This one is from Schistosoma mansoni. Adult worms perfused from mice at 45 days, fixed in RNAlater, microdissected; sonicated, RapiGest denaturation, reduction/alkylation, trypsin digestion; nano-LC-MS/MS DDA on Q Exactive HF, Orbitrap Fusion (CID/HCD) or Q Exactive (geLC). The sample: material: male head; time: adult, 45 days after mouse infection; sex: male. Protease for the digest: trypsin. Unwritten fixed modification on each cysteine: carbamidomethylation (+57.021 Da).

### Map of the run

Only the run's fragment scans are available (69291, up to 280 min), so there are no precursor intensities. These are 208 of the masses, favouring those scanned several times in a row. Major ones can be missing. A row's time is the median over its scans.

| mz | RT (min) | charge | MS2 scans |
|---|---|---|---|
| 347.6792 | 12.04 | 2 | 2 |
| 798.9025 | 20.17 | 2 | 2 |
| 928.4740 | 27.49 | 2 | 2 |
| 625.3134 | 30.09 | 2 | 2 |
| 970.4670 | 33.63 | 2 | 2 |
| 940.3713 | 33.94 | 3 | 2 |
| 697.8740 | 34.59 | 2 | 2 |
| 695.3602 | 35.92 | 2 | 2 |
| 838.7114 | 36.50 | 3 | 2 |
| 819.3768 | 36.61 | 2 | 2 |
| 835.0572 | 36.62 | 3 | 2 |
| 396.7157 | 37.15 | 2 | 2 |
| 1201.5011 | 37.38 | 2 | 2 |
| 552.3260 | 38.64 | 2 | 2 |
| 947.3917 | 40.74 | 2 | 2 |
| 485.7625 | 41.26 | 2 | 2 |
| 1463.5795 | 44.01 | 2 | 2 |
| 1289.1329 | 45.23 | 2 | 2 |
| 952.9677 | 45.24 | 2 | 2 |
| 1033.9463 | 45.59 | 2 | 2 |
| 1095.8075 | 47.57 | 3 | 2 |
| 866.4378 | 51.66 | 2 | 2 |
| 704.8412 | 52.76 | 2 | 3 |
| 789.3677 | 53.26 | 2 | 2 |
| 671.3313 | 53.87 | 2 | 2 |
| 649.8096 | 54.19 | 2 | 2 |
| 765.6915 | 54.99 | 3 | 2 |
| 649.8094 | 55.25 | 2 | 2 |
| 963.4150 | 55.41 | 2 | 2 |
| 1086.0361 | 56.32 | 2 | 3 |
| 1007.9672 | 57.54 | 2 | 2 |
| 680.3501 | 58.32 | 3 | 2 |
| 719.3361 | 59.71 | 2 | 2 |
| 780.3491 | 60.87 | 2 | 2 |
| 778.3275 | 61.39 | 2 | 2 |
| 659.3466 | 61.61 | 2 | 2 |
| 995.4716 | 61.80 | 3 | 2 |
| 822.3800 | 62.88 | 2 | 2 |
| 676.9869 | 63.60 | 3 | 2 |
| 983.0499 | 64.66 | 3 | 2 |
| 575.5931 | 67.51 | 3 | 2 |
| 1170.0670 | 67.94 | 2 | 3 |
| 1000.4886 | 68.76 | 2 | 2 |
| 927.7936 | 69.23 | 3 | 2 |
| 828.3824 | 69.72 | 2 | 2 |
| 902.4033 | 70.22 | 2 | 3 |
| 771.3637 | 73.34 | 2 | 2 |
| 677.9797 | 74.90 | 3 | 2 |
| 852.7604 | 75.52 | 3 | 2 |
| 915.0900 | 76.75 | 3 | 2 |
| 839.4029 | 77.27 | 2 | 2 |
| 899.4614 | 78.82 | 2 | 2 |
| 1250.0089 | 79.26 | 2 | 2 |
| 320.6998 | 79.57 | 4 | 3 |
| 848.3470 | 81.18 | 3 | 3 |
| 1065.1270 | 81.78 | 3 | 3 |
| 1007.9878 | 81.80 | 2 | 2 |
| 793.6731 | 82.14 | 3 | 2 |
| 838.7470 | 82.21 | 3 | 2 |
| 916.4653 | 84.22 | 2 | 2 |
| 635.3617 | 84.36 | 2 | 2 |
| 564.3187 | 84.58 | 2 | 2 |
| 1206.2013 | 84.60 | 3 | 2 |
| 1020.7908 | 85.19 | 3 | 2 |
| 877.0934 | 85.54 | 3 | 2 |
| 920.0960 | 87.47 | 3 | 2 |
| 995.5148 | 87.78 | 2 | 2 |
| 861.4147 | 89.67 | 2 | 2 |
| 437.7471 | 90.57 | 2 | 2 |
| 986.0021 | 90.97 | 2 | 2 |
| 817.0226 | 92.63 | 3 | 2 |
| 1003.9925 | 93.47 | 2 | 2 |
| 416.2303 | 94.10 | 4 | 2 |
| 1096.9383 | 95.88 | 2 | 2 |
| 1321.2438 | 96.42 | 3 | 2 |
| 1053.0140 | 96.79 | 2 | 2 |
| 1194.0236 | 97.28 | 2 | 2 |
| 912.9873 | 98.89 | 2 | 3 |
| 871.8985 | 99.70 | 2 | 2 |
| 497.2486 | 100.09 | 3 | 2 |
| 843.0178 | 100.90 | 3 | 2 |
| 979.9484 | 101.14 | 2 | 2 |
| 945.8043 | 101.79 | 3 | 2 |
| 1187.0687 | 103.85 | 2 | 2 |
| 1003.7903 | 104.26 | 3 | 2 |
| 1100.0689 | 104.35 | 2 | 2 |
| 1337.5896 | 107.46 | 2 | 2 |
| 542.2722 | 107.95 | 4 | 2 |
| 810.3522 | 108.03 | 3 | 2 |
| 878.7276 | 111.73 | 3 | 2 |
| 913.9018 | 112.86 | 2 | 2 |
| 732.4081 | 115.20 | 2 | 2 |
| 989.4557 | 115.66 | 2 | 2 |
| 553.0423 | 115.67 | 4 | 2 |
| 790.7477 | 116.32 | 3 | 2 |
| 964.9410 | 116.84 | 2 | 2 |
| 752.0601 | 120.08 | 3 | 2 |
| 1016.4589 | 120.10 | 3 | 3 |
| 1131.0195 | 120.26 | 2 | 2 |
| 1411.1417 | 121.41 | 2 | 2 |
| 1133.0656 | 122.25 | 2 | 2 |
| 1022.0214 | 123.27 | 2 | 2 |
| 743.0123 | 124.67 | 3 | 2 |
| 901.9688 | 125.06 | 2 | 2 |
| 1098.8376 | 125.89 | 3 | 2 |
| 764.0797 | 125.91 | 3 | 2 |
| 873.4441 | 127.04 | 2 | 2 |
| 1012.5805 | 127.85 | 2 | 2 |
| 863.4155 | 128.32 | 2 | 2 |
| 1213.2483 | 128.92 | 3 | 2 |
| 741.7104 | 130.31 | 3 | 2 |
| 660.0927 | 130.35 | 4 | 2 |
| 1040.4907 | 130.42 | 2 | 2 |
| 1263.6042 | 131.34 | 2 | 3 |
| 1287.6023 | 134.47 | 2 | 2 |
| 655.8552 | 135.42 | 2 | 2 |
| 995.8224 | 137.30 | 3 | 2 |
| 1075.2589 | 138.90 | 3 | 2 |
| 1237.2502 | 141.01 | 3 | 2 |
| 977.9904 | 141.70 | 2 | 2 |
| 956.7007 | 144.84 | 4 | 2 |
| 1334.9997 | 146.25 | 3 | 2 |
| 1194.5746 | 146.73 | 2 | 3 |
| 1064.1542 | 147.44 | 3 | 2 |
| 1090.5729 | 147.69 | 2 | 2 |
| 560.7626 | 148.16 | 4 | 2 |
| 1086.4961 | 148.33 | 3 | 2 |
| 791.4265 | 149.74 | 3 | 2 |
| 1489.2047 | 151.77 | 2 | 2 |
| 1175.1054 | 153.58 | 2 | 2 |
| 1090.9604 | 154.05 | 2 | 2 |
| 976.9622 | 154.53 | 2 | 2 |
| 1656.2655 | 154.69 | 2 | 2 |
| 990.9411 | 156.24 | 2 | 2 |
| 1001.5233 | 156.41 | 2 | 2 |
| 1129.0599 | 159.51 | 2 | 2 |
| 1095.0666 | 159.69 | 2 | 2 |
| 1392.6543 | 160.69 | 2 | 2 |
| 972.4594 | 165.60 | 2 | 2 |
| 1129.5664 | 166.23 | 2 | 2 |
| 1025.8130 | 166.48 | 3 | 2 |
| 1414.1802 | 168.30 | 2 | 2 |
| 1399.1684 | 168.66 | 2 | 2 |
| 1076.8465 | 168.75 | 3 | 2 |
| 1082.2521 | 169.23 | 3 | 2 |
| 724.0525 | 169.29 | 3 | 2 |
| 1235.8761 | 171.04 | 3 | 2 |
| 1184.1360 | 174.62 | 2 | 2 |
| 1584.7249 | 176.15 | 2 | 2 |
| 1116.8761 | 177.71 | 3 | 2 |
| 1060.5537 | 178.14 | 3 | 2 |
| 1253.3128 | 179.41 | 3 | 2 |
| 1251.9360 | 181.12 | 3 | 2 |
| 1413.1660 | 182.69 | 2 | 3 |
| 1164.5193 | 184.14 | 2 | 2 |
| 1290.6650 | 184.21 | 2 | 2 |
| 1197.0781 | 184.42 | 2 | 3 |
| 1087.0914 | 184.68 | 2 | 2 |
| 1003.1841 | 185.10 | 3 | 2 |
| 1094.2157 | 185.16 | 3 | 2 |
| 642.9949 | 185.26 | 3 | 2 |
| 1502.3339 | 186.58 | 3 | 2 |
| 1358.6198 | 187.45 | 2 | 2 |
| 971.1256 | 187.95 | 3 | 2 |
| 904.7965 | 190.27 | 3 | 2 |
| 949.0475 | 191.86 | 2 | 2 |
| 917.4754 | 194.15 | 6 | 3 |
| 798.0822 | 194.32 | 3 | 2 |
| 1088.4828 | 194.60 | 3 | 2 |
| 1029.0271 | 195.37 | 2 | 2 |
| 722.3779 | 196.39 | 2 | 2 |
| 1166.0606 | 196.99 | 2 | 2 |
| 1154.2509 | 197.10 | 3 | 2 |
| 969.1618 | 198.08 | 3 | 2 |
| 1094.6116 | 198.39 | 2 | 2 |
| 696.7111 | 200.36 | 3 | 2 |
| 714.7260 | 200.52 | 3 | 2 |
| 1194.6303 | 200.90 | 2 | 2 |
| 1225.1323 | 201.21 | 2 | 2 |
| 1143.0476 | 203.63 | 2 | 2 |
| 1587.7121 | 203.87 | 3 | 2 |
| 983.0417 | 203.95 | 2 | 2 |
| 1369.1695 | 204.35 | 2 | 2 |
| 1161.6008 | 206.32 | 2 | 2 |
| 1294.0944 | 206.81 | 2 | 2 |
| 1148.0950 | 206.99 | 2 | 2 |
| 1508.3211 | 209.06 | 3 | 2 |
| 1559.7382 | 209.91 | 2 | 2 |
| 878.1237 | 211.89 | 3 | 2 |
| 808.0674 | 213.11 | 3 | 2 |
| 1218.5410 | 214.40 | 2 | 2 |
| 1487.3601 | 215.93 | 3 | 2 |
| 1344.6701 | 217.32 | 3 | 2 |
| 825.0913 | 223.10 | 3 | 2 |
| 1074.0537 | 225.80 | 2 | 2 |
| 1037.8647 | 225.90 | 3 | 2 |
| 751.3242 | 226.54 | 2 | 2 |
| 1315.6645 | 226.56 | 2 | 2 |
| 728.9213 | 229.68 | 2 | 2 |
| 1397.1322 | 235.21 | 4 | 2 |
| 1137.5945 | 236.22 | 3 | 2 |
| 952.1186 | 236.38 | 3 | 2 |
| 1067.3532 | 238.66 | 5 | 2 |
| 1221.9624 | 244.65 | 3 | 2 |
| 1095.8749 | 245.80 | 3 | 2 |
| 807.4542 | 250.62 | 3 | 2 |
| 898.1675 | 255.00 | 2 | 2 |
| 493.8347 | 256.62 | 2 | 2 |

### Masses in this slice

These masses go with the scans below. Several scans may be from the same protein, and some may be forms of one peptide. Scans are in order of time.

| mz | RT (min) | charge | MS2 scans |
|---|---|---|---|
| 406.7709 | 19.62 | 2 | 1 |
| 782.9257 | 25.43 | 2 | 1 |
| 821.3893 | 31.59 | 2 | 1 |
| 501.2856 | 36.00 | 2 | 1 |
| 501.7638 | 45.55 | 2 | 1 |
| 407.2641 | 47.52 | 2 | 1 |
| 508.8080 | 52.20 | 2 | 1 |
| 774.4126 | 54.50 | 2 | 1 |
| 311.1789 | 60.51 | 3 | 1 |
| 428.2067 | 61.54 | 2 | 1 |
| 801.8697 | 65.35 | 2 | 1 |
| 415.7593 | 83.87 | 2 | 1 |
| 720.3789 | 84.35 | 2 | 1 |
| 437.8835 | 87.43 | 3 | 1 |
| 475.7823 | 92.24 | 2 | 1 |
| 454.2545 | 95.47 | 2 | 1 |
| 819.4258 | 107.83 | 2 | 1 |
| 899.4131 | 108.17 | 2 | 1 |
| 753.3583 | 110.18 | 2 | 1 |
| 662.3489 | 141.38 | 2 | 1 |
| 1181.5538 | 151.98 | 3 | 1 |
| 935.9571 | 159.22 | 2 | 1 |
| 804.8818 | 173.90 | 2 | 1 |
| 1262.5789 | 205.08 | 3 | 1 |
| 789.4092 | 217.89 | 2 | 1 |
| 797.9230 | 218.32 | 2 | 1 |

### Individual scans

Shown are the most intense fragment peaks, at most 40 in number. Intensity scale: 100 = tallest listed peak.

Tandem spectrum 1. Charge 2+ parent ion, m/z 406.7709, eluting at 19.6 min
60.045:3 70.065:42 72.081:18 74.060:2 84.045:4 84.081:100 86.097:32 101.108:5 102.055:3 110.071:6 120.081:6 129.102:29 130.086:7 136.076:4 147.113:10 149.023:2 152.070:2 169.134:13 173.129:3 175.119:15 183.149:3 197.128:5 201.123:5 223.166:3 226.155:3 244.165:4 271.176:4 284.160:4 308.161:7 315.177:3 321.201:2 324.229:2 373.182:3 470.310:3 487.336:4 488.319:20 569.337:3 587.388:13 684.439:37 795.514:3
Proposed sequence: KPVSILR
Conf.: very strong
From: Synaptogyrin (G4VMD6)
Fragment assignments: 84.081: imm(K-NH3), 70.065: imm(P), 684.439: y6, 86.097: imm(L/I), 488.319: y4, 72.081: imm(V), 175.119: y1, 169.134: int. PV-CO, 587.388: y5, 101.108: a1, 197.128: int. PV, 201.123: int. SI, 284.160: int. PVS, 271.176: y2-NH3, 173.129: int. SI-CO, 226.155: b2, 60.045: imm(S), 470.310: y4-H2O

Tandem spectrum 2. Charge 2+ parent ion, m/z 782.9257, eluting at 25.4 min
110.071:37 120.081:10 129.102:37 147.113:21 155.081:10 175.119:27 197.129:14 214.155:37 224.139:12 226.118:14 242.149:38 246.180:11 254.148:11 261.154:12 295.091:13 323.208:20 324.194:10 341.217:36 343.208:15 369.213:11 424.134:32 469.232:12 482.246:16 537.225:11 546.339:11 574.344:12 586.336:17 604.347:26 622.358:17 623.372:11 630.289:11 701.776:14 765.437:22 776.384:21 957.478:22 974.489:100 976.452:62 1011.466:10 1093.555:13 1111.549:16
Proposed sequence: QIVIHPTASQQTNK
Conf.: very strong
From: Putative mitochondrial carrier (G4VHS7)
Fragment assignments: 974.489: y9, 242.149: b2, 214.155: a2, 110.071: imm(H), 129.102: y1-H2O, 341.217: b3, 776.384: y7, 147.113: y1, 323.208: b3-H2O, 1111.549: y10, 261.154: y2, 224.139: b2-H2O, 324.194: b3-NH3

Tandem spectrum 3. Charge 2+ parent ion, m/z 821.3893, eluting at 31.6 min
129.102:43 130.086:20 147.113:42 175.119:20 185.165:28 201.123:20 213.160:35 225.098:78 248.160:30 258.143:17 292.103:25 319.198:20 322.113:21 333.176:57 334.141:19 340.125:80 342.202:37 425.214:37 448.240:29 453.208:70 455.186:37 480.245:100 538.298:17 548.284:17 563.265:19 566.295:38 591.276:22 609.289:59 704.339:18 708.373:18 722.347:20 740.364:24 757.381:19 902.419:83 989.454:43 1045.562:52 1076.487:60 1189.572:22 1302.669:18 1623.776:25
Proposed sequence: HSDILSSPNQDEATK
Conf.: very strong
From: Putative syntaxin (A0A5K4EAN1)
Fragment assignments: 902.419: y8, 340.125: b3, 225.098: b2, 453.208: b4, 1076.487: y10, 989.454: y9, 129.102: y1-H2O, 147.113: y1, 566.295: b5, 342.202: int. DIL, 455.186: int. PNQD, 425.214: a4, 248.160: y2, 448.240: y4, 740.364: b7, 1189.572: y11, 322.113: b3-H2O, 201.123: int. LS, 722.347: b7-H2O, 130.086: y1-NH3, 319.198: y3, 563.265: y5, 1302.669: y12, 548.284: b5-H2O, 538.298: a5

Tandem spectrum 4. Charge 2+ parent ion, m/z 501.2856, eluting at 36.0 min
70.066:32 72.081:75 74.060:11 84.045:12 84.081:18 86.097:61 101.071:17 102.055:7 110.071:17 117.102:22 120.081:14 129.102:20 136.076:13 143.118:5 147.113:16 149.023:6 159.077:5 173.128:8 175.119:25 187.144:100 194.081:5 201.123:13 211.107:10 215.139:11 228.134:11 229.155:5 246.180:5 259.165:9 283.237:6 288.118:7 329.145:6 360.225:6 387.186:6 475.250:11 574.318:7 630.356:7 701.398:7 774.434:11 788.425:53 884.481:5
Proposed sequence: VQSLVDNVK
Conf.: very strong
From: Putative syntaxin (A0A5K4EAN1)
Fragment assignments: 72.081: imm(V), 86.097: imm(L/I), 129.102: y1-H2O, 84.081: imm(K-NH3), 101.071: imm(Q), 147.113: y1, 84.045: imm(Q-NH3), 475.250: y4, 774.434: y7, 228.134: b2, 211.107: b2-NH3, 574.318: y5, 329.145: int. VDN, 360.225: y3, 229.155: y2-NH3, 884.481: y8-H2O, 246.180: y2

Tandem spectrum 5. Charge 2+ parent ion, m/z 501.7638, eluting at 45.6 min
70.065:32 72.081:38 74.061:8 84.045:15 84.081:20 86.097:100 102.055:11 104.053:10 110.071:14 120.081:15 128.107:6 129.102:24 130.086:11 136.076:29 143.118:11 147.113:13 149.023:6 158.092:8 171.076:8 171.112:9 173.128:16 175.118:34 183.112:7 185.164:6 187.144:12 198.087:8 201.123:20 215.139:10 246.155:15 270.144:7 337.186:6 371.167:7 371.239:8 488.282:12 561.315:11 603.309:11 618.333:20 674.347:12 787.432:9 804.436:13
Proposed sequence: QSLADIEAR
Conf.: very strong
From: Putative syntaxin (A0A5K4EAN1)
Fragment assignments: 86.097: imm(L/I), 175.118: y1, 246.155: y2, 84.045: imm(E-H2O), 488.282: y4, 674.347: y6, 603.309: y5, 102.055: imm(E), 787.432: y7, 198.087: b2-H2O, 158.092: y1-NH3

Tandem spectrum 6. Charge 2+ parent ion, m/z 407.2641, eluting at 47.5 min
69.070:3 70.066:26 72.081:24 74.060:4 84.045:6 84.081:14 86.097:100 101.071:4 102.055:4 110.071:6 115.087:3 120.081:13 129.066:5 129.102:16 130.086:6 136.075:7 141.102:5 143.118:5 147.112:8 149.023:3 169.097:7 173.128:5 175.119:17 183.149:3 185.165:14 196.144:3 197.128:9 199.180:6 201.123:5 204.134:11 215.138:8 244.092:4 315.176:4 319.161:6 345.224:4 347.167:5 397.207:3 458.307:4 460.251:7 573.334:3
Proposed sequence: QIAALIGK
Conf.: strong
From: Putative mitochondrial carrier (G4VHS7)
Fragment assignments: 86.097: imm(L/I), 129.102: y1-H2O, 84.081: imm(K-NH3), 204.134: y2, 147.112: y1, 84.045: imm(Q-NH3), 130.086: y1-NH3, 101.071: a1

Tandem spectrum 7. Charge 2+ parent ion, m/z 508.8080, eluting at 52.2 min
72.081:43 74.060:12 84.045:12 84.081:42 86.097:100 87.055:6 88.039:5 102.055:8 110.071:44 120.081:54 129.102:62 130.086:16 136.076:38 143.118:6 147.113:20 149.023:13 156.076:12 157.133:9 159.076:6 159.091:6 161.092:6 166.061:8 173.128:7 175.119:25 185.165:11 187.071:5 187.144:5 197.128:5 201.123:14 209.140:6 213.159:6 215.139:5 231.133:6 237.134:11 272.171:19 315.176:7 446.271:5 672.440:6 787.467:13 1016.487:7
Proposed sequence: TKDLISALR
Conf.: very strong
From: Putative syntaxin (A0A5K4EAN1)
Fragment assignments: 86.097: imm(L/I), 84.081: imm(K-NH3), 175.119: y1, 787.467: y7, 74.060: a1, 672.440: y6, 446.271: y4, 88.039: imm(D)

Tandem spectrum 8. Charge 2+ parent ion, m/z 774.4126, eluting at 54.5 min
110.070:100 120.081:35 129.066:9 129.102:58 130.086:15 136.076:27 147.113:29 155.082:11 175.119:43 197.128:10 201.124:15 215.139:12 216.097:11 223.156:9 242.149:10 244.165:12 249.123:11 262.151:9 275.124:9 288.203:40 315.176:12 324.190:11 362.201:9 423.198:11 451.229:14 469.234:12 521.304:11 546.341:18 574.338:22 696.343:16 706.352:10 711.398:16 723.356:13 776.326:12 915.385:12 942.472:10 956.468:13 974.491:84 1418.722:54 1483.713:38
Relative to scan 2, this peptide measures about 17.03 Da lighter. Recurring here: that scan's y1 and y9. Moved by the same mass: scan 2's b3 to 324.190.
Proposed sequence: [Gln->pyro-Glu]-QIVIHPTASQQTNK
Conf.: strong
From: Putative mitochondrial carrier (G4VHS7)
Fragment assignments: 110.070: imm(H), 974.491: y9, 129.102: y1-H2O, 147.113: y1, 574.338: b5, 546.341: a5, 130.086: y1-NH3, 956.468: y9-H2O, 324.190: b3, 197.128: a2, 362.201: y3

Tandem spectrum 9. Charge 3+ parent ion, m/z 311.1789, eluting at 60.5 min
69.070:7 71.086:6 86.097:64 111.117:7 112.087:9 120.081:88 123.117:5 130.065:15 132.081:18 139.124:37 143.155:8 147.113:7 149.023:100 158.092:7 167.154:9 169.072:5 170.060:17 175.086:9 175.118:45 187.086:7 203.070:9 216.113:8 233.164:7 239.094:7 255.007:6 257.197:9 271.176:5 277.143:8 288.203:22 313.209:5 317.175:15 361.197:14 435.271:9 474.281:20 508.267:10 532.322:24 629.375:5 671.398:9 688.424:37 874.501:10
Proposed sequence: GWRPFLR
Conf.: very strong
From: Putative mitochondrial carrier (G4VHS7)
Fragment assignments: 120.081: imm(F), 86.097: imm(L/I), 175.118: y1, 688.424: y5, 532.322: y4, 288.203: y2, 874.501: y6, 112.087: imm(R-NH3), 435.271: y3, 671.398: y5-NH3, 216.113: a2, 158.092: y1-NH3, 271.176: y2-NH3

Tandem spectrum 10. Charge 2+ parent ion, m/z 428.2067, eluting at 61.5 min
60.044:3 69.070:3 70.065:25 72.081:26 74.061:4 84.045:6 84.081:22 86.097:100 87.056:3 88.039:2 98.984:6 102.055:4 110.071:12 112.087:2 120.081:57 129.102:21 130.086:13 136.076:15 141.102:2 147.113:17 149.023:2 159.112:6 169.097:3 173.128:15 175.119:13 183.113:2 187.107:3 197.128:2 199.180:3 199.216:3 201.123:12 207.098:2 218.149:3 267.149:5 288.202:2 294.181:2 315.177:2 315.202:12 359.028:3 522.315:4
Proposed sequence: FFMDPAK
Conf.: strong
From: H/ACA ribonucleoprotein complex subunit (A0A5K4FA87)
Fragment assignments: 120.081: imm(F), 70.065: imm(P), 84.081: imm(K-NH3), 129.102: y1-H2O, 147.113: y1, 130.086: y1-NH3, 315.202: y3, 201.123: y2-NH3, 267.149: a2, 218.149: y2, 88.039: imm(D)

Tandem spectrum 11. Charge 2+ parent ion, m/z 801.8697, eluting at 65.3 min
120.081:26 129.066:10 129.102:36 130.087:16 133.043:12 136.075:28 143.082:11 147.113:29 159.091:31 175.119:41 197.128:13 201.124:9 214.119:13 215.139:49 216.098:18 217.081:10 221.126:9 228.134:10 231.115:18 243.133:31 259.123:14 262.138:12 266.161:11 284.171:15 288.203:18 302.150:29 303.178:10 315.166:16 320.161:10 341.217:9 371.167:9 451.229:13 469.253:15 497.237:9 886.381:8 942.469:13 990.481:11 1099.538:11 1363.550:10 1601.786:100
Proposed sequence: WTNTSDEWLGQHK at M+1
Conf.: moderate
From: Synaptogyrin (G4VMD6), if the peptide is right
Fragment assignments: 129.102: y1-H2O, 159.091: imm(W), 147.113: y1, 130.087: y1-NH3, 469.253: y4, 284.171: y2, 266.161: y2-H2O, 1099.538: y9

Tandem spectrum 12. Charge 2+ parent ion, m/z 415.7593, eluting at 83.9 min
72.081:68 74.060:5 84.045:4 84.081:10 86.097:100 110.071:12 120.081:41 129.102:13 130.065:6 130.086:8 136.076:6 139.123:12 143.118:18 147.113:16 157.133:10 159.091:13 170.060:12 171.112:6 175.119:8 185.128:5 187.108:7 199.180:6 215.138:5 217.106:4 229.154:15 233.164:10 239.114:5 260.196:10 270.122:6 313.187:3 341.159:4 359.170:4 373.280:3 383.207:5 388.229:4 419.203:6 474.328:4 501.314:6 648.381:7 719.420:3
Proposed sequence: VAWTLIK
Conf.: very strong
From: Putative mitochondrial carrier (G4VHS7)
Fragment assignments: 86.097: imm(L/I), 72.081: imm(V), 143.118: a2, 147.113: y1, 229.154: y4-NH3++, 129.102: y1-H2O, 159.091: imm(W), 84.081: imm(K-NH3), 260.196: y2, 130.086: y1-NH3, 171.112: b2, 74.060: imm(T), 215.138: int. TL, 359.170: int. AWT, 474.328: y4, 341.159: int. AWT-H2O, 373.280: y3
Looks chimeric with: LAFLNVR, charge 2, m/z 416.76; its peaks: 175.119: y1, 185.128: b2, 388.229: y3, 501.314: y4, 648.381: y5, 719.420: y6

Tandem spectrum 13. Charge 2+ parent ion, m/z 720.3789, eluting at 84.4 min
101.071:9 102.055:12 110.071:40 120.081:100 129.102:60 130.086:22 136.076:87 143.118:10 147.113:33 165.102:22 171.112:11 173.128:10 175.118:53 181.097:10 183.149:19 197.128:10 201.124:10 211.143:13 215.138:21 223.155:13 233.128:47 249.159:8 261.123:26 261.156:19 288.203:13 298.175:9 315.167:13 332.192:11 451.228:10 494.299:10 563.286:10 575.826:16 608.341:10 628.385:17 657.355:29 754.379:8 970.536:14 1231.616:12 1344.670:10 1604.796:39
Proposed sequence: IPYSNASVYLANK
Conf.: strong
From: H/ACA ribonucleoprotein complex subunit (A0A5K4FA87)
Fragment assignments: 136.076: imm(Y), 129.102: y1-H2O, 147.113: y1, 130.086: y1-NH3, 183.149: a2, 261.156: y2, 315.167: y3-NH3, 211.143: b2, 332.192: y3, 608.341: y5

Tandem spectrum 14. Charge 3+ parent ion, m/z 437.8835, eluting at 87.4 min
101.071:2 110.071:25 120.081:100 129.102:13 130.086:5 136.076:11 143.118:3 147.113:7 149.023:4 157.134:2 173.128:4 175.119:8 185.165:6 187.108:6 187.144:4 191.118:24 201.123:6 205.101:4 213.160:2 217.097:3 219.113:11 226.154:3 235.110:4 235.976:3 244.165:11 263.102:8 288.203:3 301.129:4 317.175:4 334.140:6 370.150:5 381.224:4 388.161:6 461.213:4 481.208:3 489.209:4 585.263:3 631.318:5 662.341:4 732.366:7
Proposed sequence: FAFDVTSYHPK
Conf.: very strong
From: Calpain catalytic domain-containing protein (A0A5K4F2L7)
Fragment assignments: 120.081: imm(F), 110.071: imm(H), 191.118: y3++, 129.102: y1-H2O, 136.076: imm(Y), 219.113: b2, 244.165: y2, 263.102: int. FD, 732.366: y6, 147.113: y1, 388.161: int. SYH, 334.140: int. AFD, 201.123: int. VT, 631.318: y5, 130.086: y1-NH3, 370.150: int. SYH-H2O, 489.209: int. TSYH, 235.110: int. FD-CO, 301.129: int. YH, 173.128: int. VT-CO, 381.224: y3, 481.208: b4, 226.154: y2-H2O

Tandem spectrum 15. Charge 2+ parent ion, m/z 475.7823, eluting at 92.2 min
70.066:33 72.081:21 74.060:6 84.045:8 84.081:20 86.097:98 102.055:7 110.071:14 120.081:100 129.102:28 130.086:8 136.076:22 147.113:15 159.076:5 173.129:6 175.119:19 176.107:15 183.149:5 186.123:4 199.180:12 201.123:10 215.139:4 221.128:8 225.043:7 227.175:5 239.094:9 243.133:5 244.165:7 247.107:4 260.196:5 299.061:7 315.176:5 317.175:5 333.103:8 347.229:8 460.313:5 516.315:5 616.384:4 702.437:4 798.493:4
Proposed sequence: FTEILSLK
Conf.: very strong
From: Putative mitochondrial carrier (G4VHS7)
Fragment assignments: 120.081: imm(F), 86.097: imm(L/I), 129.102: y1-H2O, 84.081: imm(K-NH3), 147.113: y1, 199.180: int. IL-CO, 201.123: int. LS, 221.128: a2, 84.045: imm(E-H2O), 130.086: y1-NH3, 347.229: y3, 102.055: imm(E), 173.129: int. LS-CO, 74.060: imm(T), 260.196: y2, 227.175: int. IL, 243.133: int. EI, 460.313: y4, 215.139: int. EI-CO, 702.437: y6

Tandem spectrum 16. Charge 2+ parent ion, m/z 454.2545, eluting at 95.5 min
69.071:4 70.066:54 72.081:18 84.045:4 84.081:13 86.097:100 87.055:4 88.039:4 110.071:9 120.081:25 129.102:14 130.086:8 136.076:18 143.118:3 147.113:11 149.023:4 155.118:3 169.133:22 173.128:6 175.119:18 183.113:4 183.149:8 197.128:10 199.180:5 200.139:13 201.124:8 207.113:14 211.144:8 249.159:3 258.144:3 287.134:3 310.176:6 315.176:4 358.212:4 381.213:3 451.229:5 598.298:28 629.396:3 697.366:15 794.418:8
Proposed sequence: LPVFFER
Conf.: very strong
From: Putative mitochondrial carrier (G4VHS7)
Fragment assignments: 86.097: imm(L/I), 70.066: imm(P), 598.298: y4, 120.081: imm(F), 169.133: int. PV-CO, 175.119: y1, 72.081: imm(V), 697.366: y5, 197.128: int. PV, 183.149: a2, 211.144: b2, 794.418: y6, 451.229: y3, 84.045: imm(E-H2O), 287.134: y2-NH3

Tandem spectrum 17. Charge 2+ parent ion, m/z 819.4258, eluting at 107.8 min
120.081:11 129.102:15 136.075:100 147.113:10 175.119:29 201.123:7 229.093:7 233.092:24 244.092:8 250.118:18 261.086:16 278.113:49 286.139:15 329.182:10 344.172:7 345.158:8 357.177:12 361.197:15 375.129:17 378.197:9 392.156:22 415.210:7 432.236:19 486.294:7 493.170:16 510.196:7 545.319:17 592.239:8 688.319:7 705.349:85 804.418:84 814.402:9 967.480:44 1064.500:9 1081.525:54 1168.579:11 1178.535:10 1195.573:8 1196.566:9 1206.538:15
Proposed sequence: IGDAIFETQTALSSGK
Conf.: strong
From: CUE domain-containing protein (G4VPA5)
Fragment assignments: 286.139: b3, 129.102: y1-H2O, 357.177: b4, 120.081: imm(F), 1168.579: y11, 147.113: y1, 329.182: a4, 378.197: y4

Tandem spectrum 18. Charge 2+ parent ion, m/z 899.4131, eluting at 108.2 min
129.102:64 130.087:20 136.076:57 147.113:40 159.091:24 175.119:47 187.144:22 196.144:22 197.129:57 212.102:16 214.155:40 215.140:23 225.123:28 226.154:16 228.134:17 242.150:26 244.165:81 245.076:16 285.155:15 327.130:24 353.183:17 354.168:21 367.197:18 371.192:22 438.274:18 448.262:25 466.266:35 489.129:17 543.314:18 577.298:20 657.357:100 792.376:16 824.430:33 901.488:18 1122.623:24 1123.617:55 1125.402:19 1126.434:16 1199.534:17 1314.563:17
Proposed sequence: QLELDEENSYEGFPK
Conf.: very strong
From: Calpain catalytic domain-containing protein (A0A5K4F2L7)
Fragment assignments: 244.165: y2, 129.102: y1-H2O, 136.076: imm(Y), 147.113: y1, 214.155: a2, 466.266: b4-H2O, 225.123: b2-NH3, 242.150: b2, 371.192: b3, 354.168: b3-NH3, 577.298: y5, 130.087: y1-NH3, 353.183: b3-H2O, 226.154: y2-H2O

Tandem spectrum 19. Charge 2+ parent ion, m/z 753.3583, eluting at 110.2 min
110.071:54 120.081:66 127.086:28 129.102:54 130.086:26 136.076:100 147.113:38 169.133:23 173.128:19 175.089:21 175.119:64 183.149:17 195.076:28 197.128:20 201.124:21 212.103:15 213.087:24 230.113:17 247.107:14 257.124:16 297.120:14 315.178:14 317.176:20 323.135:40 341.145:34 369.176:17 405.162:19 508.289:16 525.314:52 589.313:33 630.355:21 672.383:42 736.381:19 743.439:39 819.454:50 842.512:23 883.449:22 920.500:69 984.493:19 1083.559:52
Proposed sequence: ETQYTFFPM[Oxidation]AVR
Conf.: strong
From: Putative mitochondrial carrier (G4VHS7)
Fragment assignments: 136.076: imm(Y), 920.500: y8-CH4SO, 120.081: imm(F), 175.119: y1, 525.314: y5-CH4SO, 1083.559: y9-CH4SO, 819.454: y7-CH4SO, 672.383: y6-CH4SO, 341.145: b3-H2O, 589.313: y5, 213.087: b2-H2O, 883.449: y7, 736.381: y6, 984.493: y8

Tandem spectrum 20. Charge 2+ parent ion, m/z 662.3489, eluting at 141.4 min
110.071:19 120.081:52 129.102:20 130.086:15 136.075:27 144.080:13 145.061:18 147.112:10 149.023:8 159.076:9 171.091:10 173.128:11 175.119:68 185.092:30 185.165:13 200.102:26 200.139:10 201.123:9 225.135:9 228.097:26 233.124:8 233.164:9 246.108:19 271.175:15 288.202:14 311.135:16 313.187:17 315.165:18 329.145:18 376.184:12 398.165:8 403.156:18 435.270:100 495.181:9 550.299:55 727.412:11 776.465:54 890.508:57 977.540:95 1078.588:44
Proposed sequence: SGTTSNILDFLR
Conf.: very strong
From: Synaptogyrin (G4VMD6)
Fragment assignments: 435.270: y3, 977.540: y8, 175.119: y1, 890.508: y7, 550.299: y4, 776.465: y6, 120.081: imm(F), 1078.588: y9, 228.097: b3-H2O, 246.108: b3, 329.145: b4-H2O, 315.165: int. SNI, 145.061: b2, 271.175: y2-NH3, 288.202: y2, 376.184: int. LDF, 159.076: int. GT

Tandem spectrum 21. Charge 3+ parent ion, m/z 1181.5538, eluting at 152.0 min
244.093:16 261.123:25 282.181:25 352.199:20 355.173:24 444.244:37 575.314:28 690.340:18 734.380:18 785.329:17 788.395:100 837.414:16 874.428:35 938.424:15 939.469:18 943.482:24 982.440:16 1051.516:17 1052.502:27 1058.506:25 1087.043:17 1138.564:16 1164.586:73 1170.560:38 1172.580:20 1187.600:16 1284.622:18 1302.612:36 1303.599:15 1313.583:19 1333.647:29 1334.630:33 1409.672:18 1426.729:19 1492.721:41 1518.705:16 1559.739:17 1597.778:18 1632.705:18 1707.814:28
Proposed sequence: KISNEELEDM[Oxidation]LESGNPAIFTQEIM[Oxidation]TDTQQAK
Conf.: strong
From: Putative syntaxin (A0A5K4EAN1)
Fragment assignments: 874.428: y8-CH4SO, 1707.814: y30++, 575.314: y5, 1058.506: b9, 943.482: b8, 1409.672: y12, 690.340: y6, 1051.516: y9, 938.424: y8

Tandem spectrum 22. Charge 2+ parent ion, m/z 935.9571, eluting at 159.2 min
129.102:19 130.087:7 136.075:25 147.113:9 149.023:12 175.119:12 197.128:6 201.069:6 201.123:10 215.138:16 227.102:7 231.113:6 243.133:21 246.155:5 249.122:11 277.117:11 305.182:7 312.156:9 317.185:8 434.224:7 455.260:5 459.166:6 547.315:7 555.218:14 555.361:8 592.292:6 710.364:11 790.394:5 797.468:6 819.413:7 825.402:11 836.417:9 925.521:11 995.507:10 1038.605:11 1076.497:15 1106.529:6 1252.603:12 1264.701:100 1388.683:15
Proposed sequence: IEYNVEQAVDYIESAK
Conf.: very strong
From: Putative syntaxin (A0A5K4EAN1)
Fragment assignments: 136.075: imm(Y), 243.133: b2, 129.102: y1-H2O, 215.138: a2, 1252.603: y11, 710.364: y6, 825.402: y7, 995.507: y9, 201.123: y2-NH3, 147.113: y1, 305.182: y3, 434.224: y4, 130.087: y1-NH3, 547.315: y5, 1106.529: y10-NH3

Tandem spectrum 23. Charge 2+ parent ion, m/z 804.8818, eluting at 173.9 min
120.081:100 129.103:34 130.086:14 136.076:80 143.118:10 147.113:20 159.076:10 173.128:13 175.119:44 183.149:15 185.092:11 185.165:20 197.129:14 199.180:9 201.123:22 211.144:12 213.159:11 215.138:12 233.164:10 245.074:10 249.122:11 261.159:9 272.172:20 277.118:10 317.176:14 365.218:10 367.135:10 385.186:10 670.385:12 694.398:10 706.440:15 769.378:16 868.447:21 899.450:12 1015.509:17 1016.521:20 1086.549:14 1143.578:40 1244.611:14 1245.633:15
Proposed sequence: GSGYTGAFVFNFWR
Conf.: very strong
From: Calpain catalytic domain-containing protein (A0A5K4F2L7)
Fragment assignments: 120.081: imm(F), 136.076: imm(Y), 175.119: y1, 1143.578: y9, 868.447: y6, 1016.521: y7 iso1, 1015.509: y7, 769.378: y5, 1244.611: y10, 1086.549: y8, 159.076: int. TG

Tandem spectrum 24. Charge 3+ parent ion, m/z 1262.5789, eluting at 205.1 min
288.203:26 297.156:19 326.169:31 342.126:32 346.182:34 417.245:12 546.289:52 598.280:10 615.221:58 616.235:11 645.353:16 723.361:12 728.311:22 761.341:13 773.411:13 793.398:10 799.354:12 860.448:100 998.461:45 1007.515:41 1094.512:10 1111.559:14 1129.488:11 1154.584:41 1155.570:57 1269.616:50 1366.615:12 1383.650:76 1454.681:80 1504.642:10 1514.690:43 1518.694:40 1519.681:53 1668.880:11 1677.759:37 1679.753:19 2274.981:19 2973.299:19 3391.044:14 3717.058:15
Proposed sequence: AAQPEDASDLPDTSLPLDGSQYMNDFFSQVEEIR
Conf.: strong
From: Putative syntaxin (A0A5K4EAN1)
Fragment assignments: 860.448: y7, 1383.650: y11, 615.221: int. PEDASD, 546.289: y4, 1269.616: y10, 1514.690: y12, 1154.584: y9, 1007.515: y8, 1677.759: y13, 326.169: int. DLP, 288.203: y2, 297.156: int. AQP, 645.353: y5, 773.411: y6, 417.245: y3, 1366.615: y11-NH3, 598.280: int. PLDGSQ

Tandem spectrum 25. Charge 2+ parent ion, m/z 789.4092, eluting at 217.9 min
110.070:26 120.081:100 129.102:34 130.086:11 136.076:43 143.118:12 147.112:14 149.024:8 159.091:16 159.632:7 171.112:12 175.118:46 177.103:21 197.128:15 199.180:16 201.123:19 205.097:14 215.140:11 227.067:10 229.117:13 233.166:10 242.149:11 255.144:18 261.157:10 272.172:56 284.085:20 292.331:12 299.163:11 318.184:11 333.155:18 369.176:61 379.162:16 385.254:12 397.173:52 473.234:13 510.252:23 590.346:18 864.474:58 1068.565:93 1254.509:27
Proposed sequence: EN[Ammonia-loss]GILGFFQGFIPR
Conf.: moderate
From: Putative mitochondrial carrier (G4VHS7), if the peptide is right
Fragment assignments: 120.081: imm(F), 1068.565: y9, 369.176: a4, 864.474: y7, 272.172: y2, 397.173: b4, 175.118: y1, 510.252: b5, 177.103: int. GF-CO, 284.085: b3, 255.144: y2-NH3, 333.155: int. FQG, 379.162: b4-H2O, 205.097: int. GF, 385.254: y3, 171.112: int. GI, 143.118: int. GI-CO, 318.184: int. LGF, 227.067: b2, 261.157: int. FI, 233.166: int. FI-CO

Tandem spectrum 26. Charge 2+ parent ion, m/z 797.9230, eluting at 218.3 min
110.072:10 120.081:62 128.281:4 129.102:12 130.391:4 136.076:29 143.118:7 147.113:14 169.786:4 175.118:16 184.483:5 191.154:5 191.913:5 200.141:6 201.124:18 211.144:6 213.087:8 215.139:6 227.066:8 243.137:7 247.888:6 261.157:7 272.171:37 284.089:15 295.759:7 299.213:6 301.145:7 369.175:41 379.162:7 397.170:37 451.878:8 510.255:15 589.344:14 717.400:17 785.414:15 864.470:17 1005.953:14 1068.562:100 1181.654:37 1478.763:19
Proposed sequence: ENGILGFFQGFIPR
Conf.: very strong
From: Putative mitochondrial carrier (G4VHS7)
Fragment assignments: 1068.562: y9, 120.081: imm(F), 397.170: b4-NH3, 1181.654: y10, 272.171: y2, 717.400: y6, 864.470: y7, 175.118: y1, 510.255: b5-NH3, 284.089: b3-NH3, 589.344: y5, 227.066: b2-NH3, 261.157: int. FI, 211.144: int. IP

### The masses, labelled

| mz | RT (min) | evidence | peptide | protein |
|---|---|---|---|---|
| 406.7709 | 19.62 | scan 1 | KPVSILR | Synaptogyrin (G4VMD6) |
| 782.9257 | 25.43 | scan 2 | QIVIHPTASQQTNK | Putative mitochondrial carrier (G4VHS7) |
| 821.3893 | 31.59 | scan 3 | HSDILSSPNQDEATK | Putative syntaxin (A0A5K4EAN1) |
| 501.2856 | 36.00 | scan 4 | VQSLVDNVK | Putative syntaxin (A0A5K4EAN1) |
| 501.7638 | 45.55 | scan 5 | QSLADIEAR | Putative syntaxin (A0A5K4EAN1) |
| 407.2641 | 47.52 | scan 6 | QIAALIGK | Putative mitochondrial carrier (G4VHS7) |
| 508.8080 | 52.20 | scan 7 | TKDLISALR | Putative syntaxin (A0A5K4EAN1) |
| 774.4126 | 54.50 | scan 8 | [Gln->pyro-Glu]-QIVIHPTASQQTNK | Putative mitochondrial carrier (G4VHS7) |
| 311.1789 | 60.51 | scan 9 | GWRPFLR | Putative mitochondrial carrier (G4VHS7) |
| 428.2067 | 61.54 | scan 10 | FFMDPAK | H/ACA ribonucleoprotein complex subunit (A0A5K4FA87) |
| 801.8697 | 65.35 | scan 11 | WTNTSDEWLGQHK at M+1 (uncertain) | Synaptogyrin (G4VMD6), if the peptide is right |
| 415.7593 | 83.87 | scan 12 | VAWTLIK | Putative mitochondrial carrier (G4VHS7) |
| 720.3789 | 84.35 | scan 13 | IPYSNASVYLANK | H/ACA ribonucleoprotein complex subunit (A0A5K4FA87) |
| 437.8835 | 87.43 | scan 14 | FAFDVTSYHPK | Calpain catalytic domain-containing protein (A0A5K4F2L7) |
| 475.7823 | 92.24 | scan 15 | FTEILSLK | Putative mitochondrial carrier (G4VHS7) |
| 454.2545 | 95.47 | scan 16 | LPVFFER | Putative mitochondrial carrier (G4VHS7) |
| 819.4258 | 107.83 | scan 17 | IGDAIFETQTALSSGK | CUE domain-containing protein (G4VPA5) |
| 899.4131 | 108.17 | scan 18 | QLELDEENSYEGFPK | Calpain catalytic domain-containing protein (A0A5K4F2L7) |
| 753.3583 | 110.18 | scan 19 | ETQYTFFPM[Oxidation]AVR | Putative mitochondrial carrier (G4VHS7) |
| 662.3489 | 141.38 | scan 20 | SGTTSNILDFLR | Synaptogyrin (G4VMD6) |
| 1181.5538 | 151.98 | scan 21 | KISNEELEDM[Oxidation]LESGNPAIFTQEIM[Oxidation]TDTQQAK | Putative syntaxin (A0A5K4EAN1) |
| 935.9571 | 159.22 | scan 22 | IEYNVEQAVDYIESAK | Putative syntaxin (A0A5K4EAN1) |
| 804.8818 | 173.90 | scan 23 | GSGYTGAFVFNFWR | Calpain catalytic domain-containing protein (A0A5K4F2L7) |
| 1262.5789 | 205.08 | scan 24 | AAQPEDASDLPDTSLPLDGSQYMNDFFSQVEEIR | Putative syntaxin (A0A5K4EAN1) |
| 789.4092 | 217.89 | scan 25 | EN[Ammonia-loss]GILGFFQGFIPR (uncertain) | Putative mitochondrial carrier (G4VHS7), if the peptide is right |
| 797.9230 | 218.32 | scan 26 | ENGILGFFQGFIPR | Putative mitochondrial carrier (G4VHS7) |

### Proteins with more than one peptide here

- Scans 1 and 20: 2 peptides of Synaptogyrin (G4VMD6). These scans cover residues 12-30 of its 241 residues. Scan 11 may belong here too.
- Scans 2, 6, 8, 9, 12, 15, 16, 19 and 26: 8 peptides of Putative mitochondrial carrier (G4VHS7). These scans cover residues 44-50, 137-150, 163-177, 194-213, 218-231 and 324-330 of its 343 residues. Scan 25 may belong here too.
- Scans 3, 4, 5, 7, 21, 22 and 24: 7 peptides of Putative syntaxin (A0A5K4EAN1). These scans cover residues 2-44, 50-58, 61-75, 162-201 and 236-251 of its 302 residues.
- Scans 10 and 13: 2 peptides of H/ACA ribonucleoprotein complex subunit (A0A5K4FA87). These scans cover residues 64-76 and 113-119 of its 232 residues.
- Scans 14, 18 and 23: 3 peptides of Calpain catalytic domain-containing protein (A0A5K4F2L7). These scans cover residues 230-243, 604-618 and 773-783 of its 803 residues.